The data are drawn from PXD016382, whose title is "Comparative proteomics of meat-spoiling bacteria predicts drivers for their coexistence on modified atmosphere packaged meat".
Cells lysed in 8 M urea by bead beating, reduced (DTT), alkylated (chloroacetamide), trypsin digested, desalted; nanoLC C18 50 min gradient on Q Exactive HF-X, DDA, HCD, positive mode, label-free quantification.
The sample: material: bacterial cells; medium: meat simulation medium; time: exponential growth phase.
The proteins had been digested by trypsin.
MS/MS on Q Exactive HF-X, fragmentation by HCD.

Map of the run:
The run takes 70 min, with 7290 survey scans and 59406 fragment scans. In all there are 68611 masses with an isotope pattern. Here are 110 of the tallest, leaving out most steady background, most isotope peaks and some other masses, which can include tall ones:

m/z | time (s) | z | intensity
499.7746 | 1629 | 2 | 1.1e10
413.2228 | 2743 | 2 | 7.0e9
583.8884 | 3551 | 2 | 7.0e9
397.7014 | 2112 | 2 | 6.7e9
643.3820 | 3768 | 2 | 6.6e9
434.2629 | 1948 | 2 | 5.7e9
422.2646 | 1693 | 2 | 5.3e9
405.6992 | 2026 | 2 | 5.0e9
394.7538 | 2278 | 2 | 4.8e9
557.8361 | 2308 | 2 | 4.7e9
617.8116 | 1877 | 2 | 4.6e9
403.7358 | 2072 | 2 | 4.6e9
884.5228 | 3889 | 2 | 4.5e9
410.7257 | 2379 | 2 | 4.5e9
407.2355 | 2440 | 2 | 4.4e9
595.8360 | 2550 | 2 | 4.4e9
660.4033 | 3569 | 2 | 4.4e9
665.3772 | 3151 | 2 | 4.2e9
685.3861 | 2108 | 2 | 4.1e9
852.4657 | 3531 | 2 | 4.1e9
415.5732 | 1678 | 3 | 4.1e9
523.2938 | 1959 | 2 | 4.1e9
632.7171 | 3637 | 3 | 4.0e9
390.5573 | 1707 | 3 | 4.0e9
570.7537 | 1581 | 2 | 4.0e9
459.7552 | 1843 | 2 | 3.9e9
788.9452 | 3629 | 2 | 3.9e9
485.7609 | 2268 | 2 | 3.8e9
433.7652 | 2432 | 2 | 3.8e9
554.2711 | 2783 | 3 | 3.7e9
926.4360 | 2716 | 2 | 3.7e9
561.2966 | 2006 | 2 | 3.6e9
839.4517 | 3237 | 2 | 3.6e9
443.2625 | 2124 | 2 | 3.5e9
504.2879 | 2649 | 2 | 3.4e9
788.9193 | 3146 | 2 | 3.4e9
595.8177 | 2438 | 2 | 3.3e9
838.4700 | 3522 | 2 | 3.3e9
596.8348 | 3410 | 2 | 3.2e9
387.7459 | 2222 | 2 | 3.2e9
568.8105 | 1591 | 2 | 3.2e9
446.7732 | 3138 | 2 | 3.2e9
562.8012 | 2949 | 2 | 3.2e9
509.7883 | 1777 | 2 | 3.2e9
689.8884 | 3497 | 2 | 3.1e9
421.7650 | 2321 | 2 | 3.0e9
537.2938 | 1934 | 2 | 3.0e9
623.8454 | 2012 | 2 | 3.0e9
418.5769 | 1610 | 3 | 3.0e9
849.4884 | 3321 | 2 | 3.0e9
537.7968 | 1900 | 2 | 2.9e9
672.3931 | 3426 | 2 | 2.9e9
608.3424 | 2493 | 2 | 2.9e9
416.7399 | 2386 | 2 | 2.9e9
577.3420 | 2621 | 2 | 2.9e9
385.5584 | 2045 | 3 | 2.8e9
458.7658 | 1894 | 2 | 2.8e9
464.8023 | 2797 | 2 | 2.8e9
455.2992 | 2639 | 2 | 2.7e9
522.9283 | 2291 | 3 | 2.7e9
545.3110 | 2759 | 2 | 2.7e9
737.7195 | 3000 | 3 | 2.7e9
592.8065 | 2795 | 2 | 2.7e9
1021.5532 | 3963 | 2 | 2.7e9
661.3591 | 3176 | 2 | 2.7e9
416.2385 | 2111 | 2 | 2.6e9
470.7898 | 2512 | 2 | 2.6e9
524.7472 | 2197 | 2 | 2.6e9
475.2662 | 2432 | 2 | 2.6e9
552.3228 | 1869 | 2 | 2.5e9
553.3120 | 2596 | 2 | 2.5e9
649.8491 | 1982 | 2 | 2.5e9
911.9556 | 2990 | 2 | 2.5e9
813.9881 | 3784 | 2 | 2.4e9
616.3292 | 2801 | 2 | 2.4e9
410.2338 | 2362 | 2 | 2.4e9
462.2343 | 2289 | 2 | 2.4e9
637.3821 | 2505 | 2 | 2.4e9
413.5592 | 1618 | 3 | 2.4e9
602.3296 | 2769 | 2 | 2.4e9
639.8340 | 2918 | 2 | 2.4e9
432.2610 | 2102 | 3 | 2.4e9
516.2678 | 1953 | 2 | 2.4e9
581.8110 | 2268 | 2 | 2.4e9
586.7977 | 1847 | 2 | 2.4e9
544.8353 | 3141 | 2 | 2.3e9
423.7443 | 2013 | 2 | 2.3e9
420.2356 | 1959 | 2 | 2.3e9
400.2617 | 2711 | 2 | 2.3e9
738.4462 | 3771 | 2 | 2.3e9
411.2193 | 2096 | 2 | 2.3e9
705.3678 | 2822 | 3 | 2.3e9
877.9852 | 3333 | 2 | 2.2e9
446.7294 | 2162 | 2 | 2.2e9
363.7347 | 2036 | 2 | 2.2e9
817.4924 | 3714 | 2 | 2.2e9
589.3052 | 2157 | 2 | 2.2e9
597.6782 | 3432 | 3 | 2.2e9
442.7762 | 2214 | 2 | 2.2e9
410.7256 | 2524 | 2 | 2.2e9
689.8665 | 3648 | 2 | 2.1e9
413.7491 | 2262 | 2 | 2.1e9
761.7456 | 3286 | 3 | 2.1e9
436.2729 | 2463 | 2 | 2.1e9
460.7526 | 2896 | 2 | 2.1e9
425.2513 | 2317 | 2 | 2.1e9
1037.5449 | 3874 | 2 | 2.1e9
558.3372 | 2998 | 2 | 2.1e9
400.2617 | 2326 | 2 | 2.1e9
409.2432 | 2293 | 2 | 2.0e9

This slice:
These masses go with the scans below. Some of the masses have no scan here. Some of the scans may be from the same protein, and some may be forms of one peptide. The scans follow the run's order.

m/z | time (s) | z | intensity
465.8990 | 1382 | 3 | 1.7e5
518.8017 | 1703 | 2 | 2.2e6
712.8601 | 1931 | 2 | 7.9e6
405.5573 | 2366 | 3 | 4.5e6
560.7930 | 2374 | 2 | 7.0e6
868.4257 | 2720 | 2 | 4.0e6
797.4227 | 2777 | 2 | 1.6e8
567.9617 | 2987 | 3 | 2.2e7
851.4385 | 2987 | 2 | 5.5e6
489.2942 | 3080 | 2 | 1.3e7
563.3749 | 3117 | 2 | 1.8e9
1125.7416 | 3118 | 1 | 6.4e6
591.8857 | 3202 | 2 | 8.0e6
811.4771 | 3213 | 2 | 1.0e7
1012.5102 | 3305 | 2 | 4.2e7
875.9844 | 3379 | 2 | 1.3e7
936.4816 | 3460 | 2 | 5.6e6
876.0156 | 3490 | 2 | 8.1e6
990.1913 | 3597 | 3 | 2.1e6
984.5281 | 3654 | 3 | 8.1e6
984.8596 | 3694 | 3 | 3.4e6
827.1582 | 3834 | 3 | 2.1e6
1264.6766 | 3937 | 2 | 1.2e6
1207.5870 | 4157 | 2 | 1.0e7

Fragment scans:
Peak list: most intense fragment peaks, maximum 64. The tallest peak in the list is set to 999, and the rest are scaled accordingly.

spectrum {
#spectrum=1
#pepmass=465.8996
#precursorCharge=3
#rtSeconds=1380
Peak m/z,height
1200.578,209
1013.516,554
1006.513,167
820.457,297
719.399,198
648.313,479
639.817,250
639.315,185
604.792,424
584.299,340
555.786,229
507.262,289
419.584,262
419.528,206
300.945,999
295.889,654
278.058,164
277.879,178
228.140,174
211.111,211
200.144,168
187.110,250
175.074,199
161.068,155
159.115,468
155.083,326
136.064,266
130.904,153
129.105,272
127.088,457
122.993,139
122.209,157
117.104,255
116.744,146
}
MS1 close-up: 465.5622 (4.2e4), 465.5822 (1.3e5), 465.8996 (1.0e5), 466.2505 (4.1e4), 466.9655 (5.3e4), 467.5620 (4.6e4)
Annotation:
* 719.399 = y6
* 820.457 = y7
* 1006.513 = y9
* 604.792 = y11^2
* 648.313 = y12^2
* 187.110 = b2
* 129.105 = y1-H2O
* 639.315 = y12-H2O^2
* 159.115 = a2
* 639.817 = y12-H2O^2+i
Peptide call: VSSDDATSVKEEK via the M+1 peak
Estimated probability: 90%
Source protein: Uncharacterized protein (BTBSAS_40113, A0A2X0R4P9)

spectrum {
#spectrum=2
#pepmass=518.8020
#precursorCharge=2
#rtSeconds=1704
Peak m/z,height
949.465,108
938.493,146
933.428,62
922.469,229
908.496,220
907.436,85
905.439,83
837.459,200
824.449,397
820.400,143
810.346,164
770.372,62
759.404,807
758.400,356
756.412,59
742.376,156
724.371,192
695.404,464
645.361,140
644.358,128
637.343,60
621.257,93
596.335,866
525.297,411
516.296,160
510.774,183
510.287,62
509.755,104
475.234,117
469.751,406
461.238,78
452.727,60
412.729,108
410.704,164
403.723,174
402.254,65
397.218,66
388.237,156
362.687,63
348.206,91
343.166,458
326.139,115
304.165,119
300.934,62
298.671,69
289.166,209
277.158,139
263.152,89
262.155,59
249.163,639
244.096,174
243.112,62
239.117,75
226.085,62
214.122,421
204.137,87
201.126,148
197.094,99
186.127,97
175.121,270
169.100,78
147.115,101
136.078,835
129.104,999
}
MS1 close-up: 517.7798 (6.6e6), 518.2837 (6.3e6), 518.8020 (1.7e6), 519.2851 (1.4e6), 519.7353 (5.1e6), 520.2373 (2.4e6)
Annotation:
* 175.121 = y1
* 304.165 = y2
* 637.343 = y5
* 724.371 = y6
* 362.687 = y6^2
* 837.459 = y7
* 908.496 = y8
* 510.287 = precursor-NH3^2
* 136.078 = immonium Y
Peptide call: KAISYVAER
Estimated probability: 99%
Source protein: Phage major capsid protein (CNY62_02465, A0A291BVU1)

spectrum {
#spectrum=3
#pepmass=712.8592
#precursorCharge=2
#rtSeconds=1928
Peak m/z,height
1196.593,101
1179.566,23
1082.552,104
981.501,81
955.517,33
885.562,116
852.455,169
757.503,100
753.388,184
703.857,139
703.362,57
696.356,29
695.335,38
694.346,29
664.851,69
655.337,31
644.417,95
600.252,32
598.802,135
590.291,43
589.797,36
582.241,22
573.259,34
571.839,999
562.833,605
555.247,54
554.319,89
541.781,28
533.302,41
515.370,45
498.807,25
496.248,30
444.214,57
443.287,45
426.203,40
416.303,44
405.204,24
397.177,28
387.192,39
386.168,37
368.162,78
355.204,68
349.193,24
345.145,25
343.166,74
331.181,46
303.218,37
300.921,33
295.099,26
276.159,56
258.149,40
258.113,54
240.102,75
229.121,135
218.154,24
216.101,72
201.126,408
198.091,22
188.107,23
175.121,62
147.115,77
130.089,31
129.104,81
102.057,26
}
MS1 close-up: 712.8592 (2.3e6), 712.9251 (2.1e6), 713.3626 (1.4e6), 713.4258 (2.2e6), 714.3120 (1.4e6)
Annotation:
* 147.115 = y1
* 276.159 = y2
* 405.204 = y3
* 533.302 = y4
* 753.388 = y6
* 852.455 = y7
* 981.501 = y8
* 1082.552 = y9
* 541.781 = y9^2
* 1196.593 = y10
* 598.802 = y10^2
* 655.337 = y11^2
* 229.121 = b2
* 343.166 = b3
* 444.214 = b4
* 573.259 = b5
* 129.104 = y1-H2O
* 130.089 = y1-NH3
* 258.149 = y2-H2O
* 387.192 = y3-H2O
* 1179.566 = y10-NH3
* 589.797 = y10-H2O^2
* 590.291 = y10-NH3^2
* 426.203 = b4-H2O
* 555.247 = b5-H2O
* 201.126 = a2
* 703.857 = precursor-H2O^2
* 188.107 = int(NT-CO)
* 198.091 = int(NT-H2O)
* 216.101 = int(NT)
* 345.145 = int(NTE)
* 349.193 = int(GYK)
* 102.057 = immonium E
Peptide call: DINTEVGYKEEK
Estimated probability: 99%
Source protein: Phage major capsid protein (CNY62_02465, A0A291BVU1)

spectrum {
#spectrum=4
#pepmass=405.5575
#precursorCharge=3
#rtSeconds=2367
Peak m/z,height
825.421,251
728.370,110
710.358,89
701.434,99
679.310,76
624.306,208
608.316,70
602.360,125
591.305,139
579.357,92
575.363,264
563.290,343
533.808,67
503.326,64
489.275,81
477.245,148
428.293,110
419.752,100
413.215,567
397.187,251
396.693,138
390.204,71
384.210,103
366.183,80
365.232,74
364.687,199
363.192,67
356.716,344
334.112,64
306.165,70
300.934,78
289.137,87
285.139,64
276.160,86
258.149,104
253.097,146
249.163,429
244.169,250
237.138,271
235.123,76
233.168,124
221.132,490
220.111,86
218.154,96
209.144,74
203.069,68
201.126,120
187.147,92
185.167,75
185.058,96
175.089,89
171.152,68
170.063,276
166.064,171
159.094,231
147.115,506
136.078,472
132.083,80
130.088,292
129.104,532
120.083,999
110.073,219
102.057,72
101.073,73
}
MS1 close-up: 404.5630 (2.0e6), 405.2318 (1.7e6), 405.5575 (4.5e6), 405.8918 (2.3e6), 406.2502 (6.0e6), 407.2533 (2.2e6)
Annotation:
* 147.115 = y1
* 276.160 = y2
* 591.305 = y5
* 728.370 = y6
* 364.687 = y6^2
* 825.421 = y7
* 413.215 = y7^2
* 129.104 = y1-H2O
* 130.088 = y1-NH3
* 258.149 = y2-H2O
* 710.358 = y6-H2O
* 249.163 = a2
* 679.310 = int(PHSDLE)
* 102.057 = immonium E
* 110.073 = immonium H
* 136.078 = immonium Y
Peptide call: IYLPHSDLEK
Estimated probability: 99%
Source protein: Uncharacterized protein (BTBSAS_40113, A0A2X0R4P9)
Another precursor seems to contribute: FIDHVLVNEK/3 at m/z 405.23, with y3 390.204, y4 489.275, y5 602.360, y6 701.434

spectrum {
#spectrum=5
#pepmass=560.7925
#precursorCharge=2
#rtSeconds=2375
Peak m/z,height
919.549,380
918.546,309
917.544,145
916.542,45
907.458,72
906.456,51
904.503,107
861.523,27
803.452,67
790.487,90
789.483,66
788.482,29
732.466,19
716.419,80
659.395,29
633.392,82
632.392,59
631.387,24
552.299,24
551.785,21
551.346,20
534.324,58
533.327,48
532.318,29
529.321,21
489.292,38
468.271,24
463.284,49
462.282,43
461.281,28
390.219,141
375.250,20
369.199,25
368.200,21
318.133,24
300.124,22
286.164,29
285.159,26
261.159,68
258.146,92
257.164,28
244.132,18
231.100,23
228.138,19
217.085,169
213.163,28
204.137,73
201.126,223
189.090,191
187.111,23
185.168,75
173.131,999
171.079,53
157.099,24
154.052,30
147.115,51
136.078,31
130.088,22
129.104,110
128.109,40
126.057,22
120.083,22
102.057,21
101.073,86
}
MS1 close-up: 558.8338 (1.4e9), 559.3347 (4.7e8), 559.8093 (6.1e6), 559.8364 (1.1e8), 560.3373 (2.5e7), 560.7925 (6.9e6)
Annotation:
* 147.115 = y1
* 204.137 = y2
* 390.219 = y3
* 489.292 = y4
* 659.395 = y6
* 716.419 = y7
* 803.452 = y8
* 904.503 = y9
* 217.085 = b2
* 318.133 = b3
* 129.104 = y1-H2O
* 130.088 = y1-NH3
* 187.111 = y2-NH3
* 300.124 = b3-H2O
* 189.090 = a2
* 551.785 = precursor-H2O^2
* 228.138 = int(GVA)
* 244.132 = int(SGV)
* 102.057 = immonium E
Peptide call: SETSGVAVWGK
Estimated probability: 99%
Source protein: Phage major capsid protein (CNY62_02465, A0A291BVU1)

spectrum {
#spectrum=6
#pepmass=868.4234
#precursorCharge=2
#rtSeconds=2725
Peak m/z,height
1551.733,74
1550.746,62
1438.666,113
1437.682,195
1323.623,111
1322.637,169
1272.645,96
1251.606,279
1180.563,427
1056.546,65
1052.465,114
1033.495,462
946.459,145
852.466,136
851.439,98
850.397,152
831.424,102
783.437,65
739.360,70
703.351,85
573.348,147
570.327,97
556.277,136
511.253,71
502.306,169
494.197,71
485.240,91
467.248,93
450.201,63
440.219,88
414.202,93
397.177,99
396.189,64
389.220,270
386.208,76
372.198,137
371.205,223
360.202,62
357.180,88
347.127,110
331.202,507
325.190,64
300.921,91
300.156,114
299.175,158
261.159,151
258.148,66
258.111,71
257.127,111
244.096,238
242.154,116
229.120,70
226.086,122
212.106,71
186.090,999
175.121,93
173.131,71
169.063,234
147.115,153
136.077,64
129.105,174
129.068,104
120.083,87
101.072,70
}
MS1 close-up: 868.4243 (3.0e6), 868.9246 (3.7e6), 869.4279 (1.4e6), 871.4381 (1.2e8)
Annotation:
* 147.115 = y1
* 261.159 = y2
* 389.220 = y3
* 502.306 = y4
* 573.348 = y5
* 831.424 = y7
* 946.459 = y8
* 1033.495 = y9
* 1180.563 = y10
* 1251.606 = y11
* 1322.637 = y12
* 1437.682 = y13
* 1550.746 = y14
* 186.090 = b2
* 299.175 = b3
* 414.202 = b4
* 485.240 = b5
* 556.277 = b6
* 703.351 = b7
* 129.105 = y1-H2O
* 372.198 = y3-NH3
* 169.063 = b2-NH3
* 396.189 = b4-H2O
* 397.177 = b4-NH3
* 386.208 = a4
* 229.120 = int(LD)
* 242.154 = int(QL)
* 258.111 = int(DAA)
* 357.180 = int(QLD)
* 101.072 = immonium Q
* 120.083 = immonium F
Peptide call: GQLDAAFSDEEAIQNK
Estimated probability: 99%
Source protein: Phage major capsid protein (CNY62_02465, A0A291BVU1)

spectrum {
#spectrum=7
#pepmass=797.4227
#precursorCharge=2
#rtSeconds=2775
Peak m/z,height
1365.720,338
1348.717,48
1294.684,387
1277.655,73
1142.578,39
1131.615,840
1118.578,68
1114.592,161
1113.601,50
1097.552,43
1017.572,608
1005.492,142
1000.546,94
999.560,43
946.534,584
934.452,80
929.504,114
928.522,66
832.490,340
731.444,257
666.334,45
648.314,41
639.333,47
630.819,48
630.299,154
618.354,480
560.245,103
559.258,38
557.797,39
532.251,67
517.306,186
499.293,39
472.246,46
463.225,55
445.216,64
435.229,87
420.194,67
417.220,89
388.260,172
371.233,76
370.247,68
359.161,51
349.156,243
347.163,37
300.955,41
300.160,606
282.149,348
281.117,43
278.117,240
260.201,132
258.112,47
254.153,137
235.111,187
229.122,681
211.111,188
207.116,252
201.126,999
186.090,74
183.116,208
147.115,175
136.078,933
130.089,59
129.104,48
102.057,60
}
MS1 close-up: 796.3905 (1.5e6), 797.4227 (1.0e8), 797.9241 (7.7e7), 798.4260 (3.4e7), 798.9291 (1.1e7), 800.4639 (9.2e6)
Annotation:
* 147.115 = y1
* 260.201 = y2
* 388.260 = y3
* 517.306 = y4
* 618.354 = y5
* 731.444 = y6
* 832.490 = y7
* 946.534 = y8
* 1017.572 = y9
* 1131.615 = y10
* 1294.684 = y11
* 1365.720 = y12
* 229.122 = b2
* 300.160 = b3
* 463.225 = b4
* 648.314 = b6
* 129.104 = y1-H2O
* 130.089 = y1-NH3
* 370.247 = y3-H2O
* 371.233 = y3-NH3
* 499.293 = y4-H2O
* 928.522 = y8-H2O
* 929.504 = y8-NH3
* 999.560 = y9-H2O
* 1000.546 = y9-NH3
* 1113.601 = y10-H2O
* 1114.592 = y10-NH3
* 557.797 = y10-NH3^2
* 1277.655 = y11-NH3
* 639.333 = y11-NH3^2
* 211.111 = b2-H2O
* 282.149 = b3-H2O
* 445.216 = b4-H2O
* 559.258 = b5-H2O
* 560.245 = b5-NH3
* 630.299 = b6-H2O
* 102.057 = a1
* 201.126 = a2
* 435.229 = a4
* 186.090 = int(NA)
* 207.116 = int(AY-CO)
* 235.111 = int(AY)
* 258.112 = int(EQ)
* 278.117 = int(YN)
* 349.156 = int(AYN)
* 359.161 = int(TEQ)
* 420.194 = int(AYNA)
* 472.246 = int(LTEQ)
* 136.078 = immonium Y
Peptide call: EVAYNANTLTEQLK
Estimated probability: 99%
Source protein: YtxH domain-containing protein (CNY62_03310, A0A1D2LPN1)
Another precursor seems to contribute: SSTAELANETC[+57.0215]AAIR/2 at m/z 797.39, with b4 347.163, y8 934.452, y9 1005.492, y10 1118.578

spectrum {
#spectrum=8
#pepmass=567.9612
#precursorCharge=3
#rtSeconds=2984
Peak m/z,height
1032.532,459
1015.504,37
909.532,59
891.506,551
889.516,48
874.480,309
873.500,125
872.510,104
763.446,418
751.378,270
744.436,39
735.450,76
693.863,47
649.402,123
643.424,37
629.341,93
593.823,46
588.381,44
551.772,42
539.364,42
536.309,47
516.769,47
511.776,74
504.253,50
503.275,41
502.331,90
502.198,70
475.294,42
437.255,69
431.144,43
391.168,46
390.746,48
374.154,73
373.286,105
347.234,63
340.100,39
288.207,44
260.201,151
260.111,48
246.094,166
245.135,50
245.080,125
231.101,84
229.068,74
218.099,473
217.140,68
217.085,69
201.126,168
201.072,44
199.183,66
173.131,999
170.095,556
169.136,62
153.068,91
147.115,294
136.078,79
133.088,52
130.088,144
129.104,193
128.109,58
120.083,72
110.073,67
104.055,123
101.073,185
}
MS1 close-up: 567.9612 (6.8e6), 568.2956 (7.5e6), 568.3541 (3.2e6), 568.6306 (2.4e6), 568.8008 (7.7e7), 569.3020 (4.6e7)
Annotation:
* 147.115 = y1
* 260.201 = y2
* 347.234 = y3
* 475.294 = y4
* 588.381 = y5
* 735.450 = y6
* 872.510 = y7
* 536.309 = y9^2
* 593.823 = y10^2
* 629.341 = y11^2
* 693.863 = y12^2
* 751.378 = y13^2
* 201.126 = b2
* 129.104 = y1-H2O
* 130.088 = y1-NH3
* 173.131 = a2
* 431.144 = int(DEAD)
* 101.073 = immonium Q
* 110.073 = immonium H
* 120.083 = immonium F
Peptide call: TVDEADAQHFIQSIK
Estimated probability: 99%
Source protein: Putative translation regulator (yvyE, A0A1D2LSU4)
Another precursor seems to contribute: NMQNFELLK/2 at m/z 568.80, with b2 246.094, y3 373.286, b3 374.154, y4 502.331, y5 649.402, y6 763.446, y7 891.506

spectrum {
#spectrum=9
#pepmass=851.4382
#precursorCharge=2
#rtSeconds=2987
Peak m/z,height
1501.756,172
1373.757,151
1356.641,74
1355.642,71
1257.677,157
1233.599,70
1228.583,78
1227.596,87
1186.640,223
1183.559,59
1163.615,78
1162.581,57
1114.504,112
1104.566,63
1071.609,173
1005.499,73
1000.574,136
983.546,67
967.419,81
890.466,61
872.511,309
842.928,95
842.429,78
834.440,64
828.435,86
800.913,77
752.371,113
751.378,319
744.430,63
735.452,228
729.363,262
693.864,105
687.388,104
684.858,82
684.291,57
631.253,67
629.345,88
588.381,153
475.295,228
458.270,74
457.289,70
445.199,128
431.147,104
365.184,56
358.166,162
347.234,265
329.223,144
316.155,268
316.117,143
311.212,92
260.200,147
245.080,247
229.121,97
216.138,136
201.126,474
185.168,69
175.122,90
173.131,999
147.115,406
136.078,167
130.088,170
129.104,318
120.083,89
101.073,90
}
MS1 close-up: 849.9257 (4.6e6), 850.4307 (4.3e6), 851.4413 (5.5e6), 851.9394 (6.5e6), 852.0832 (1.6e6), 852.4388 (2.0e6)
The same neutral mass as scan 8, in a different charge state and at about the same time. The peaks in common include scan 8's y3, y4, y5, y6, y7, y11^2, y12^2 and y13^2.
Annotation:
* 147.115 = y1
* 260.200 = y2
* 347.234 = y3
* 475.295 = y4
* 588.381 = y5
* 735.452 = y6
* 872.511 = y7
* 1000.574 = y8
* 1071.609 = y9
* 1186.640 = y10
* 1257.677 = y11
* 629.345 = y11^2
* 693.864 = y12^2
* 1501.756 = y13
* 751.378 = y13^2
* 800.913 = y14^2
* 201.126 = b2
* 316.155 = b3
* 445.199 = b4
* 967.419 = b9
* 1114.504 = b10
* 1355.642 = b12
* 129.104 = y1-H2O
* 130.088 = y1-NH3
* 329.223 = y3-H2O
* 458.270 = y4-NH3
* 983.546 = y8-NH3
* 684.858 = y12-H2O^2
* 684.291 = b7-H2O
* 173.131 = a2
* 842.429 = precursor-H2O^2
* 842.928 = precursor-NH3^2
* 245.080 = int(DE)
* 316.117 = int(DEA)
* 431.147 = int(DEAD)
* 101.073 = immonium Q
* 120.083 = immonium F
* 1356.641 = b12+i
Peptide call: TVDEADAQHFIQSIK
Estimated probability: 99%
Source protein: Putative translation regulator (yvyE, A0A1D2LSU4)

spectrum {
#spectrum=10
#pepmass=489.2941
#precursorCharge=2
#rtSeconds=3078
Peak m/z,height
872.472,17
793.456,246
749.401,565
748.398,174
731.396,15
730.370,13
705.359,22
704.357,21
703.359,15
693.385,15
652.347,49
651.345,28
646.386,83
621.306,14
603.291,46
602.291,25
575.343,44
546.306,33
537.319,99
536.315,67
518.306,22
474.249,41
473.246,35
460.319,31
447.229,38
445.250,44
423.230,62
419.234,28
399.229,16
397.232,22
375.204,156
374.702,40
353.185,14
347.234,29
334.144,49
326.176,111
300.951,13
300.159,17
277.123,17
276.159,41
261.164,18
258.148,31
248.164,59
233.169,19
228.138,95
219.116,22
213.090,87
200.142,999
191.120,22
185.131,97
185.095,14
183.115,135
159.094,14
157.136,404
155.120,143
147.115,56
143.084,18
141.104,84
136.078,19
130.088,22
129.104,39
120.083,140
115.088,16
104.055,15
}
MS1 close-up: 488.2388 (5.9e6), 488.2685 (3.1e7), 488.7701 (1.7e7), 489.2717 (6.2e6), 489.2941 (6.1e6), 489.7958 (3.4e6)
Annotation:
* 147.115 = y1
* 248.164 = y2
* 347.234 = y3
* 460.319 = y4
* 575.343 = y5
* 646.386 = y6
* 793.456 = y7
* 397.232 = y7^2
* 185.131 = b2
* 129.104 = y1-H2O
* 130.088 = y1-NH3
* 157.136 = a2
* 300.159 = int(ADL)
* 334.144 = int(FAD)
* 399.229 = int(ADLV)
* 447.229 = int(IFAD)
* 120.083 = immonium F
Peptide call: AIFADLVTK
Estimated probability: 99%
Source protein: Phage major capsid protein (CNY62_02465, A0A291BVU1)

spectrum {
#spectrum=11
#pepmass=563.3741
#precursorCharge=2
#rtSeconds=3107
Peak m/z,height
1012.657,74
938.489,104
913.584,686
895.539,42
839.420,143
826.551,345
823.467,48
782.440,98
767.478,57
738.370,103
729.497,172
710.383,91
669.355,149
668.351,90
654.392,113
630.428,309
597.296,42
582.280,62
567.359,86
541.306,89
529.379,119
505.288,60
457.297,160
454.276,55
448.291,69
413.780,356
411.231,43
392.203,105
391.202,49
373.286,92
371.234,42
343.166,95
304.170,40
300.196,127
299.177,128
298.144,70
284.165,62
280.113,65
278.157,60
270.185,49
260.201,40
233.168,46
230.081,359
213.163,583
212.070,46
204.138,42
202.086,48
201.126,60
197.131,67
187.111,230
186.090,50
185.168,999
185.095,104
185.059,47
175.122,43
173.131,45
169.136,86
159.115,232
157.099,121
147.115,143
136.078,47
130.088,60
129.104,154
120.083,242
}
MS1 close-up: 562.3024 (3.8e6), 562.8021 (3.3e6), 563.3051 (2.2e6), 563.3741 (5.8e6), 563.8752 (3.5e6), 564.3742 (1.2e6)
Annotation:
* 147.115 = y1
* 260.201 = y2
* 373.286 = y3
* 529.379 = y5
* 630.428 = y6
* 729.497 = y7
* 826.551 = y8
* 413.780 = y8^2
* 913.584 = y9
* 457.297 = y9^2
* 1012.657 = y10
* 213.163 = b2
* 300.196 = b3
* 654.392 = b7
* 129.104 = y1-H2O
* 130.088 = y1-NH3
* 448.291 = y9-H2O^2
* 185.168 = a2
* 157.099 = int(GV)
* 159.115 = int(VS-CO)
* 169.136 = int(PV-CO)
* 173.131 = int(VT-CO)
* 185.095 = int(SP)
* 187.111 = int(VS)
* 197.131 = int(PV)
* 201.126 = int(VT)
* 270.185 = int(GVL)
* 284.165 = int(VSP)
* 371.234 = int(TGVL)
* 454.276 = int(PVTGV)
* 567.359 = int(PVTGVL)
Peptide call: IVSPVTGVLIK
Estimated probability: 99%
Source protein: PTS glucose transporter subunit IIA (ypqE, A0A1D2KY84)
Another precursor seems to contribute: DNLLYINMK/2 at m/z 562.30, with b2 230.081, y2 278.157, b3 343.166, y3 392.203, y4 505.288, y5 668.351

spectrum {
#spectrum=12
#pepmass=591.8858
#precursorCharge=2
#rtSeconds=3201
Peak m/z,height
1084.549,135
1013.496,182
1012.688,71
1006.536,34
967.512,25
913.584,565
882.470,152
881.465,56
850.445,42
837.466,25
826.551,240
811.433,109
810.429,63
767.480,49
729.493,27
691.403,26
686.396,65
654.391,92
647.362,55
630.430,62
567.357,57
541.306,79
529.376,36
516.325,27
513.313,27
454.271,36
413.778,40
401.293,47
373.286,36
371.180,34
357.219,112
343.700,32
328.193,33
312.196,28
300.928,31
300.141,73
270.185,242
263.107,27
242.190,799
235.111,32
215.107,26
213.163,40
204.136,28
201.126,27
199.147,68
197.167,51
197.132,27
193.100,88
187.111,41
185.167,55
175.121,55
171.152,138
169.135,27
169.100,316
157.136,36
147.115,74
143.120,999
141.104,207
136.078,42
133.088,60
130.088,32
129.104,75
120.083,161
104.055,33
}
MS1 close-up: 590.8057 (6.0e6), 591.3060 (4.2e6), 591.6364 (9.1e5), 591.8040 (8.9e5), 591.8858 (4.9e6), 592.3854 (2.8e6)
Relative to scan 11, this peptide measures about 57.02 Da heavier. Shared peaks include that scan's y1, y3, y5, y6, y7, y8, y8^2 and y9. Shifted by that mass: that scan's b2 to 270.185, b3 to 357.219.
Annotation:
* 147.115 = y1
* 373.286 = y3
* 529.376 = y5
* 630.430 = y6
* 729.493 = y7
* 826.551 = y8
* 413.778 = y8^2
* 913.584 = y9
* 270.185 = b2
* 357.219 = b3
* 454.271 = b4
* 654.391 = b6
* 129.104 = y1-H2O
* 130.088 = y1-NH3
* 143.120 = a1
* 242.190 = a2
* 169.100 = int(VS-H2O)
* 169.135 = int(PV-CO)
* 185.167 = int(VL-CO)
* 187.111 = int(VS)
* 197.132 = int(PV)
* 201.126 = int(VT)
* 213.163 = int(VL)
* 567.357 = int(PVTGVL)
Peptide call: [+57.0215]-IVSPVTGVLIK
Estimated probability: 70%
Source protein: PTS glucose transporter subunit IIA (ypqE, A0A1D2KY84), if the peptide is right

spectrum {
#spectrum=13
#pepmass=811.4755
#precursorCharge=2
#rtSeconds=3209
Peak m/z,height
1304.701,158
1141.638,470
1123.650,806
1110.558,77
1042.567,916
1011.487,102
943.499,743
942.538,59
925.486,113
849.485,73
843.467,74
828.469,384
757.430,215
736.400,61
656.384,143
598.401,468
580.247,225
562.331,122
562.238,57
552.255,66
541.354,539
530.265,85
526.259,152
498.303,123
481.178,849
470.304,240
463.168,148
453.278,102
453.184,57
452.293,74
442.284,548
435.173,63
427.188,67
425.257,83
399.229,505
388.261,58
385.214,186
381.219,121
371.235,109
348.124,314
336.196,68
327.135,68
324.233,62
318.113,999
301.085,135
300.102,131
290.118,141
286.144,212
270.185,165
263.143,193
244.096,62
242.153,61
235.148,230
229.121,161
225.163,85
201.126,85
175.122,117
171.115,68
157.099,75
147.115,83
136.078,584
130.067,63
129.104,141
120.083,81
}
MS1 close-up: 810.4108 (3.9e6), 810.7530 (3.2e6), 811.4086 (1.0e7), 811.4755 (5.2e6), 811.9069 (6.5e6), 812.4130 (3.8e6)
Annotation: none
Peptide call: no confident match

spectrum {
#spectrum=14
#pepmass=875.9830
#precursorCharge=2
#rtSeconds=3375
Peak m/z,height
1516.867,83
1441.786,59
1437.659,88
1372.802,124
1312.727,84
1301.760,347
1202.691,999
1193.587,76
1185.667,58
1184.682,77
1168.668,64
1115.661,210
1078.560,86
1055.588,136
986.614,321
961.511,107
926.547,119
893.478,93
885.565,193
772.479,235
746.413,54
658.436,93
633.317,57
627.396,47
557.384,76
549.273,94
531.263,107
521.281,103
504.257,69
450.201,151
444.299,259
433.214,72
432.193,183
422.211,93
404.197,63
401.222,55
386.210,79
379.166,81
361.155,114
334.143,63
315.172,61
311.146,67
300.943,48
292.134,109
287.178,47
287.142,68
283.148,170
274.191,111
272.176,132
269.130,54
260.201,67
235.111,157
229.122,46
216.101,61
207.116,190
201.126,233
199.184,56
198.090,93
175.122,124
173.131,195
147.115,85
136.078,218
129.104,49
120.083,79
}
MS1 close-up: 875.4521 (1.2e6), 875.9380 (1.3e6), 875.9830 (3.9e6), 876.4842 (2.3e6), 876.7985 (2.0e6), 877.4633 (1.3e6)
Annotation:
* 175.122 = y1
* 274.191 = y2
* 444.299 = y4
* 557.384 = y5
* 658.436 = y6
* 772.479 = y7
* 885.565 = y8
* 986.614 = y9
* 1115.661 = y10
* 1202.691 = y11
* 1301.760 = y12
* 1372.802 = y13
* 1516.867 = y15
* 235.111 = b2
* 292.134 = b3
* 379.166 = b4
* 450.201 = b5
* 549.273 = b6
* 1184.682 = y11-H2O
* 1185.667 = y11-NH3
* 361.155 = b4-H2O
* 432.193 = b5-H2O
* 531.263 = b6-H2O
* 207.116 = a2
* 422.211 = a5
* 521.281 = a6
* 198.090 = int(NT-H2O)
* 216.101 = int(NT)
* 315.172 = int(GSAV)
* 386.210 = int(NTIG)
* 136.078 = immonium Y
Peptide call: AYGSAVSETLNTIGIVR
Estimated probability: 99%
Source protein: Putative translation regulator (yvyE, A0A1D2LSU4)

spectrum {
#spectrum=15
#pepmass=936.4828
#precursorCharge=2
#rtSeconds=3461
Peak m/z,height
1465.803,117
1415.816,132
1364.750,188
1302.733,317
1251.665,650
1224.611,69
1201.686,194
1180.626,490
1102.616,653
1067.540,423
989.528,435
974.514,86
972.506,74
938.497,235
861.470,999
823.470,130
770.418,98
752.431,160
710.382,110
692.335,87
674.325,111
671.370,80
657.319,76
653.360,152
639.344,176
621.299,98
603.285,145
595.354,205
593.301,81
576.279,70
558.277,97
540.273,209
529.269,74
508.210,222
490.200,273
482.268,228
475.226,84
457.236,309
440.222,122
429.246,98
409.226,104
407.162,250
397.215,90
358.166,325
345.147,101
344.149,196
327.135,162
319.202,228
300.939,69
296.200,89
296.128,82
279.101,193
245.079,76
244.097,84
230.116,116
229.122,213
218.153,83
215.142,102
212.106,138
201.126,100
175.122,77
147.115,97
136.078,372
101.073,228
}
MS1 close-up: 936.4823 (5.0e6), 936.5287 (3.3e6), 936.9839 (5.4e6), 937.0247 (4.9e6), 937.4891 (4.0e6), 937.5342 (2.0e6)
Annotation:
* 147.115 = y1
* 218.153 = y2
* 319.202 = y3
* 482.268 = y4
* 595.354 = y5
* 710.382 = y6
* 823.470 = y7
* 938.497 = y8
* 1067.540 = y9
* 1180.626 = y10
* 1251.665 = y11
* 1364.750 = y12
* 1465.803 = y13
* 279.101 = b2
* 407.162 = b3
* 508.210 = b4
* 621.299 = b5
* 692.335 = b6
* 201.126 = y2-NH3
* 490.200 = b4-H2O
* 603.285 = b5-H2O
* 674.325 = b6-H2O
* 593.301 = a5
* 212.106 = int(QT-H2O)
* 215.142 = int(TL)
* 230.116 = int(QT)
* 244.097 = int(DQ)
* 245.079 = int(ED)
* 327.135 = int(DQT-H2O)
* 344.149 = int(DLD)
* 345.147 = int(DQT)
* 101.073 = immonium Q
* 136.078 = immonium Y
Peptide call: YDQTLALEDLDLYTAK
Estimated probability: 99%
Source protein: Phage major capsid protein (CNY62_02465, A0A291BVU1)
Another precursor seems to contribute: LDEVLTVLQPQNIYAR/2 at m/z 936.52, with y1 175.122, b2 229.122, b3 358.166, y3 409.226, b4 457.236, b6 671.370, y7 861.470, y8 989.528, y9 1102.616, y10 1201.686, y11 1302.733, y12 1415.816

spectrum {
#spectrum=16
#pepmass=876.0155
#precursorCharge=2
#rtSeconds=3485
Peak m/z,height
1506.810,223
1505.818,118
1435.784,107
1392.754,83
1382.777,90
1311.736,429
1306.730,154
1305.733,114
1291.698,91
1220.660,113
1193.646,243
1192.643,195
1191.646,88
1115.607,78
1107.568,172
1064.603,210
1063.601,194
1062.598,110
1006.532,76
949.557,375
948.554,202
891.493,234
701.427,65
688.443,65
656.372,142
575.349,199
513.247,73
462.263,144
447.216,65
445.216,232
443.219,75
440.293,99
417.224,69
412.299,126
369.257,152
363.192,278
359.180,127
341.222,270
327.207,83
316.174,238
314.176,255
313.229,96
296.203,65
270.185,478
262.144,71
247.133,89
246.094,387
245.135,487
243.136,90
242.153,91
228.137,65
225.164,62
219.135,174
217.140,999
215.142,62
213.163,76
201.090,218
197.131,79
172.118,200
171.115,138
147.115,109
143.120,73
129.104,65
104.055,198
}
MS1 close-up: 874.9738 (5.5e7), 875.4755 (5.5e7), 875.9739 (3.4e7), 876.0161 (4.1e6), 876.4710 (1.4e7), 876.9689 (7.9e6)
Annotation:
* 147.115 = y1
* 701.427 = y6
* 1115.607 = y10
* 1311.736 = y12
* 656.372 = y12^2
* 1382.777 = y13
* 171.115 = b2
* 270.185 = b3
* 369.257 = b4
* 440.293 = b5
* 129.104 = y1-H2O
* 143.120 = a2
* 412.299 = a5
Peptide call: GIVVAPVDGEIIQIAEK
Estimated probability: 90%
Source protein: PTS glucose transporter subunit IIA (ypqE, A0A1D2KY84)

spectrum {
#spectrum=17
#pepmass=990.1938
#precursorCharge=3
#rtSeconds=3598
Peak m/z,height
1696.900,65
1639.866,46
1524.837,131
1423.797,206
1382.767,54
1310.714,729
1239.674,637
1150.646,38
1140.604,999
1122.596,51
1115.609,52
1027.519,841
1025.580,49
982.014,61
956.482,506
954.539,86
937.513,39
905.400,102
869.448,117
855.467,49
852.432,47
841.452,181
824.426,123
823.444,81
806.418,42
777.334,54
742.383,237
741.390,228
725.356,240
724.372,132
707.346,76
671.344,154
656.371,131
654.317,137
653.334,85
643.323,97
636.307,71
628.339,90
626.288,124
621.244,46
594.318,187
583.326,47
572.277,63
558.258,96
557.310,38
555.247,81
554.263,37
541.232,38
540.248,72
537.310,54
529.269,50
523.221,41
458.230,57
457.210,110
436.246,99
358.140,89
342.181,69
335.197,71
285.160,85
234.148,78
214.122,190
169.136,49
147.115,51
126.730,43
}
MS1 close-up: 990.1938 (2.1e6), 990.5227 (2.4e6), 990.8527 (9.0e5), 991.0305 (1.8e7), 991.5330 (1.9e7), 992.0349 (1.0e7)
Annotation:
* 147.115 = y1
* 1115.609 = y10
* 656.371 = y12^2
* 1382.767 = y13
* 621.244 = b6
* 777.334 = b8
* 905.400 = b9
Peptide call: MM[+15.9949]GEGVGVQPTNGIVVAPVDGEIIQIAEK via the M+1 peak
Estimated probability: 40%
Runners-up: M[+15.9949]MGEGVGVQPTNGIVVAPVDGEIIQIAEK via the M+1 peak, probability 10%
The peaks do not settle the modification site.
Source protein: PTS glucose transporter subunit IIA (ypqE, A0A1D2KY84), if the peptide is right

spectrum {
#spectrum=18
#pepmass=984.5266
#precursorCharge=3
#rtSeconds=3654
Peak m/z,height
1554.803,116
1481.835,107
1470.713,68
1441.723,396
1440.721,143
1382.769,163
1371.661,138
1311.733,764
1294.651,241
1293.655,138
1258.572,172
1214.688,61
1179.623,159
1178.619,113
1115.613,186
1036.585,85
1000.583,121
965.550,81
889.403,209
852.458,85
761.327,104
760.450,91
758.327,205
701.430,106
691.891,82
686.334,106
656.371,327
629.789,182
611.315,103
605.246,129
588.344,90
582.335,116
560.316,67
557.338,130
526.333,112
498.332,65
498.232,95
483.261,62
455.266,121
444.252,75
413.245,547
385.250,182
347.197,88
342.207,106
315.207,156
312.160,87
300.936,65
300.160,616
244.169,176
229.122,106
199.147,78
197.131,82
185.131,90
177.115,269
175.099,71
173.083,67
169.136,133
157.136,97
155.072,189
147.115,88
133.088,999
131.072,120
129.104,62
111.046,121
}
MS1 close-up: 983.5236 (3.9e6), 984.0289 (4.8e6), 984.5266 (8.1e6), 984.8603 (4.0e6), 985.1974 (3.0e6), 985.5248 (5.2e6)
Relative to scan 16, this peptide measures about 1200.54 Da heavier. Recurring here: that scan's y1, y6, y10, y12, y12^2 and y13. Shifted by that mass: scan 16's b2 to 1371.661 (b14 here), b3 to 1470.713 (b15 here).
Annotation:
* 147.115 = y1
* 347.197 = y3
* 588.344 = y5
* 701.430 = y6
* 1000.583 = y9
* 1115.613 = y10
* 1311.733 = y12
* 656.371 = y12^2
* 1382.769 = y13
* 691.891 = y13^2
* 1481.835 = y14
* 605.246 = b6
* 889.403 = b9
* 1258.572 = b13
* 1371.661 = b14
* 1470.713 = b15
* 129.104 = y1-H2O
* 1214.688 = y24-H2O^2
* 300.160 = int(GEI)
* 312.160 = int(PVD)
* 413.245 = int(GEII)
* 483.261 = int(PTNGI)
* 582.335 = int(PTNGIV)
* 611.315 = int(PVDGEI)
Peptide call: MMGEGVGVQPTNGIVVAPVDGEIIQIAEK
Estimated probability: 99%
Source protein: PTS glucose transporter subunit IIA (ypqE, A0A1D2KY84)

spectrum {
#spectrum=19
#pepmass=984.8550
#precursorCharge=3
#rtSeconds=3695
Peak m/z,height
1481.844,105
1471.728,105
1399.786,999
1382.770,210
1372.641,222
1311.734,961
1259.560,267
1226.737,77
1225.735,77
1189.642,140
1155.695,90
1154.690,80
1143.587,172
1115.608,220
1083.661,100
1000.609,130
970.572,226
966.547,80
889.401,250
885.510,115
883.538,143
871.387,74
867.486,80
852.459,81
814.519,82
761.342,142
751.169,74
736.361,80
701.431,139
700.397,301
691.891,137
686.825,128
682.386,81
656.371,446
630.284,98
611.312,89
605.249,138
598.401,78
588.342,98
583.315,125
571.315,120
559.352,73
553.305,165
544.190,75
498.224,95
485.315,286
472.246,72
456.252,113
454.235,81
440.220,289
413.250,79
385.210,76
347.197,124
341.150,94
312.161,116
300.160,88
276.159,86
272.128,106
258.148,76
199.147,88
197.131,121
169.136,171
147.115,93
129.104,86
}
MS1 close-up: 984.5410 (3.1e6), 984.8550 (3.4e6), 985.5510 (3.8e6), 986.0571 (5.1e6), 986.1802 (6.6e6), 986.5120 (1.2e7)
Relative to scan 18, the neutral mass is about 0.99 Da heavier. Shared peaks include scan 18's y5, y6, y10, y12, y12^2, y13, y13^2 and y14. Shifted by that mass: scan 18's b13 to 1259.560, b14 to 1372.641.
Annotation:
* 147.115 = y1
* 276.159 = y2
* 347.197 = y3
* 588.342 = y5
* 701.431 = y6
* 814.519 = y7
* 1115.608 = y10
* 1311.734 = y12
* 656.371 = y12^2
* 1382.770 = y13
* 691.891 = y13^2
* 1481.844 = y14
* 605.249 = b6
* 761.342 = b8
* 889.401 = b9
* 1259.560 = b13
* 1372.641 = b14
* 129.104 = y1-H2O
* 258.148 = y2-H2O
* 571.315 = y5-NH3
* 871.387 = b9-H2O
* 169.136 = int(PV-CO)
* 197.131 = int(PV)
* 199.147 = int(VV)
* 272.128 = int(VDG)
* 300.160 = int(GEI)
* 312.161 = int(PVD)
* 498.224 = int(PVDGE)
* 583.315 = int(PTN[+0.9840]GIV)
* 611.312 = int(PVDGEI)
Peptide call: MMGEGVGVQPTN[+0.9840]GIVVAPVDGEIIQIAEK
Estimated probability: 90%
Source protein: PTS glucose transporter subunit IIA (ypqE, A0A1D2KY84)

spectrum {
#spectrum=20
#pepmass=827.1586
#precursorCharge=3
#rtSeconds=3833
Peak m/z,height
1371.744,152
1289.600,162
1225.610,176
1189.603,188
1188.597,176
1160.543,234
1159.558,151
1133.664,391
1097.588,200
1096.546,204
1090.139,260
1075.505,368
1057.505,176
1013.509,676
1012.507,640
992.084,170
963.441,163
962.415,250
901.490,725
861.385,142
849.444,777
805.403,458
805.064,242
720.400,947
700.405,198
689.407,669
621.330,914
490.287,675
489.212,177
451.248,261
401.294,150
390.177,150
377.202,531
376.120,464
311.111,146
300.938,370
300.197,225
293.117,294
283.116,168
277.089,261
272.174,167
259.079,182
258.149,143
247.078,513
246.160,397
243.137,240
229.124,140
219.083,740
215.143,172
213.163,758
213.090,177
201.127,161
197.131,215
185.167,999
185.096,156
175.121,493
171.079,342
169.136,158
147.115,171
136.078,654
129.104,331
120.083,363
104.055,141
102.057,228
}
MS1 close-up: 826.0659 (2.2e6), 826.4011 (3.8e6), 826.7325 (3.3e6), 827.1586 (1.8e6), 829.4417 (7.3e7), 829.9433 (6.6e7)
Annotation:
* 147.115 = y1
* 689.407 = y6
* 901.490 = y8
* 451.248 = y8^2
* 1371.744 = y12
* 992.084 = y18^2
* 1090.139 = y20^2
* 1133.664 = y21^2
* 213.163 = b2
* 300.197 = b3
* 129.104 = y1-H2O
* 258.149 = y2-NH3
* 185.167 = a2
* 102.057 = immonium E
* 120.083 = immonium F
Peptide call: IVSPVTGVLIKIEEVPDPVFAQK via the M+1 peak
Estimated probability: 60%
Source protein: PTS glucose transporter subunit IIA (ypqE, A0A1D2KY84), if the peptide is right

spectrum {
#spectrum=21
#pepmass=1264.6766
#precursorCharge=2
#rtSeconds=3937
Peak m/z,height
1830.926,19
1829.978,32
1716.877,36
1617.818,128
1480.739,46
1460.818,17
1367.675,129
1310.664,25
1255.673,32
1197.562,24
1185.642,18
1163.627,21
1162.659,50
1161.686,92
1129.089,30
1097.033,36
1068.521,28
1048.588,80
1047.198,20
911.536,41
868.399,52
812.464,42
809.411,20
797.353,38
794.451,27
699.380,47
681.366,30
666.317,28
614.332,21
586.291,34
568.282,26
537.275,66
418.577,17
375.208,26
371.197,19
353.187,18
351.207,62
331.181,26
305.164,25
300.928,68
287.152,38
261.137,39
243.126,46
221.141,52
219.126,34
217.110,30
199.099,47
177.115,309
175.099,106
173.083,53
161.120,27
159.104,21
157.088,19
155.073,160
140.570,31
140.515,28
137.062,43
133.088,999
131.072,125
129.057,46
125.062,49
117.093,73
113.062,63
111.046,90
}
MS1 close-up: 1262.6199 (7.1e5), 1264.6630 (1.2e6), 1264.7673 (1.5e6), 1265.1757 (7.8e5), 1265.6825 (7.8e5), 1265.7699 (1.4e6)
Annotation:
* 351.207 = y3
* 537.275 = y5
* 666.317 = y6
* 797.353 = y7
* 868.399 = y8
* 1068.521 = y10
* 1197.562 = y11
* 1310.664 = y12
* 1367.675 = y13
* 1480.739 = y14
* 1617.818 = y15
* 809.411 = y15^2
* 1716.877 = y16
* 1829.978 = y17
* 1129.089 = y21^2
* 1185.642 = y22^2
* 586.291 = b6
* 699.380 = b7
* 812.464 = b8
* 911.536 = b9
* 1048.588 = b10
* 1161.686 = b11
* 1460.818 = b14
* 568.282 = b6-H2O
* 681.366 = b7-H2O
* 794.451 = b8-H2O
* 1255.673 = precursor-H2O^2
* 353.187 = int(QEI-H2O)
* 371.197 = int(QEI)
Peptide call: SALGQEILVHIGLETVAMEGEGFK
Estimated probability: 99%
Source protein: PTS glucose transporter subunit IIA (ypqE, A0A1D2KY84)

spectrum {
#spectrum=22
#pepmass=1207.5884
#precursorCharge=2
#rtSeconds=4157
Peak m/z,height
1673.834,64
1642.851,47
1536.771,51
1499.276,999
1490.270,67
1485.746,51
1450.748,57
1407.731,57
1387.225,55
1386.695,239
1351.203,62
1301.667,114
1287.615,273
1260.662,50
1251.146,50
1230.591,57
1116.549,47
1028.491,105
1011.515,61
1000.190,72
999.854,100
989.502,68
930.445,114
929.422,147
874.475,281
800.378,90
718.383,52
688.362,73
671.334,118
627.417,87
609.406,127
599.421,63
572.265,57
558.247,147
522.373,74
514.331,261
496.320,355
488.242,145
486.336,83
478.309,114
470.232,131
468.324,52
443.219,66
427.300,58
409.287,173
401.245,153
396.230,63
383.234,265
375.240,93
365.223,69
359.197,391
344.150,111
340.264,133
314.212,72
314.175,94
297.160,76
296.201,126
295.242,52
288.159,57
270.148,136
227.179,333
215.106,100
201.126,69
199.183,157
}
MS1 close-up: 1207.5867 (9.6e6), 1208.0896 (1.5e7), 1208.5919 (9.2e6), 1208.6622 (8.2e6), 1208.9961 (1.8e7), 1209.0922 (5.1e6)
Annotation:
* 359.197 = y3
* 488.242 = y4
* 688.362 = y6
* 1116.549 = y9
* 1230.591 = y10
* 1287.615 = y11
* 1386.695 = y12
* 1485.746 = y13
* 215.106 = b2
* 314.175 = b3
* 443.219 = b4
* 558.247 = b5
* 671.334 = b6
* 800.378 = b7
* 929.422 = b8
* 1028.491 = b9
* 470.232 = y4-H2O
* 344.150 = int(VED)
Peptide call: DVVEDIEEVVGNWNQSIEPDK
Estimated probability: 99%
Source protein: YtxH domain-containing protein (CNY62_03310, A0A1D2LPN1)

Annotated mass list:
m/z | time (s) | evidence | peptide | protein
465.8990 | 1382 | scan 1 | VSSDDATSVKEEK via the M+1 peak | Uncharacterized protein (A0A2X0R4P9)
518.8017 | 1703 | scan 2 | KAISYVAER | Phage major capsid protein (A0A291BVU1)
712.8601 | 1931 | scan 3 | DINTEVGYKEEK | Phage major capsid protein (A0A291BVU1)
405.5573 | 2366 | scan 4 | IYLPHSDLEK | Uncharacterized protein (A0A2X0R4P9)
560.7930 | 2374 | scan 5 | SETSGVAVWGK | Phage major capsid protein (A0A291BVU1)
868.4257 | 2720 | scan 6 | GQLDAAFSDEEAIQNK | Phage major capsid protein (A0A291BVU1)
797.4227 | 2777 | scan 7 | EVAYNANTLTEQLK | YtxH domain-containing protein (A0A1D2LPN1)
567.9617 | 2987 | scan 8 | TVDEADAQHFIQSIK | yvyE
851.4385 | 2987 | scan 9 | TVDEADAQHFIQSIK | yvyE
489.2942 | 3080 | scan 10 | AIFADLVTK | Phage major capsid protein (A0A291BVU1)
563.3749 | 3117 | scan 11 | IVSPVTGVLIK | ypqE
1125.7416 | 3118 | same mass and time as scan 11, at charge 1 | IVSPVTGVLIK | ypqE
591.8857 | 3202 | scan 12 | [+57.0215]-IVSPVTGVLIK (uncertain) | ypqE, if the peptide is right
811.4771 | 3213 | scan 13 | unassigned | -
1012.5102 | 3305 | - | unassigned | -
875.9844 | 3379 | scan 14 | AYGSAVSETLNTIGIVR | yvyE
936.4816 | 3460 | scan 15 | YDQTLALEDLDLYTAK | Phage major capsid protein (A0A291BVU1)
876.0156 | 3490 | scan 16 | GIVVAPVDGEIIQIAEK | ypqE
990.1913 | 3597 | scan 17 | MM[+15.9949]GEGVGVQPTNGIVVAPVDGEIIQIAEK via the M+1 peak (only a guess) | ypqE, if the peptide is right
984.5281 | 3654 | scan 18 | MMGEGVGVQPTNGIVVAPVDGEIIQIAEK | ypqE
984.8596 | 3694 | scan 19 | MMGEGVGVQPTN[+0.9840]GIVVAPVDGEIIQIAEK | ypqE
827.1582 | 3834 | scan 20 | IVSPVTGVLIKIEEVPDPVFAQK via the M+1 peak (uncertain) | ypqE, if the peptide is right
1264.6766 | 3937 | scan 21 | SALGQEILVHIGLETVAMEGEGFK | ypqE
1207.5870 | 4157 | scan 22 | DVVEDIEEVVGNWNQSIEPDK | YtxH domain-containing protein (A0A1D2LPN1)

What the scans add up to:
- Scans 1 and 4: 2 peptides of Uncharacterized protein (BTBSAS_40113, A0A2X0R4P9). These scans cover residues 229-238 and 249-261 of its 262 residues.
- Scans 2, 3, 5, 6, 10 and 15: 6 peptides of Phage major capsid protein (CNY62_02465, A0A291BVU1). These scans cover residues 16-24, 81-92, 130-140, 147-162, 316-324 and 338-353 of its 380 residues.
- Scans 7 and 22: 2 peptides of YtxH domain-containing protein (CNY62_03310, A0A1D2LPN1). These scans cover residues 49-62 and 74-94 of its 117 residues.
- Scans 8, 9 and 14: 2 peptides of Putative translation regulator (yvyE, A0A1D2LSU4). These scans cover residues 30-44 and 115-131 of its 212 residues.
- Scans 11, 16, 18, 19 and 21: 4 peptides of PTS glucose transporter subunit IIA (ypqE, A0A1D2KY84). These scans cover residues 17-27, 40-68 and 77-100 of its 167 residues. Scans 12, 17 and 20 may belong here too.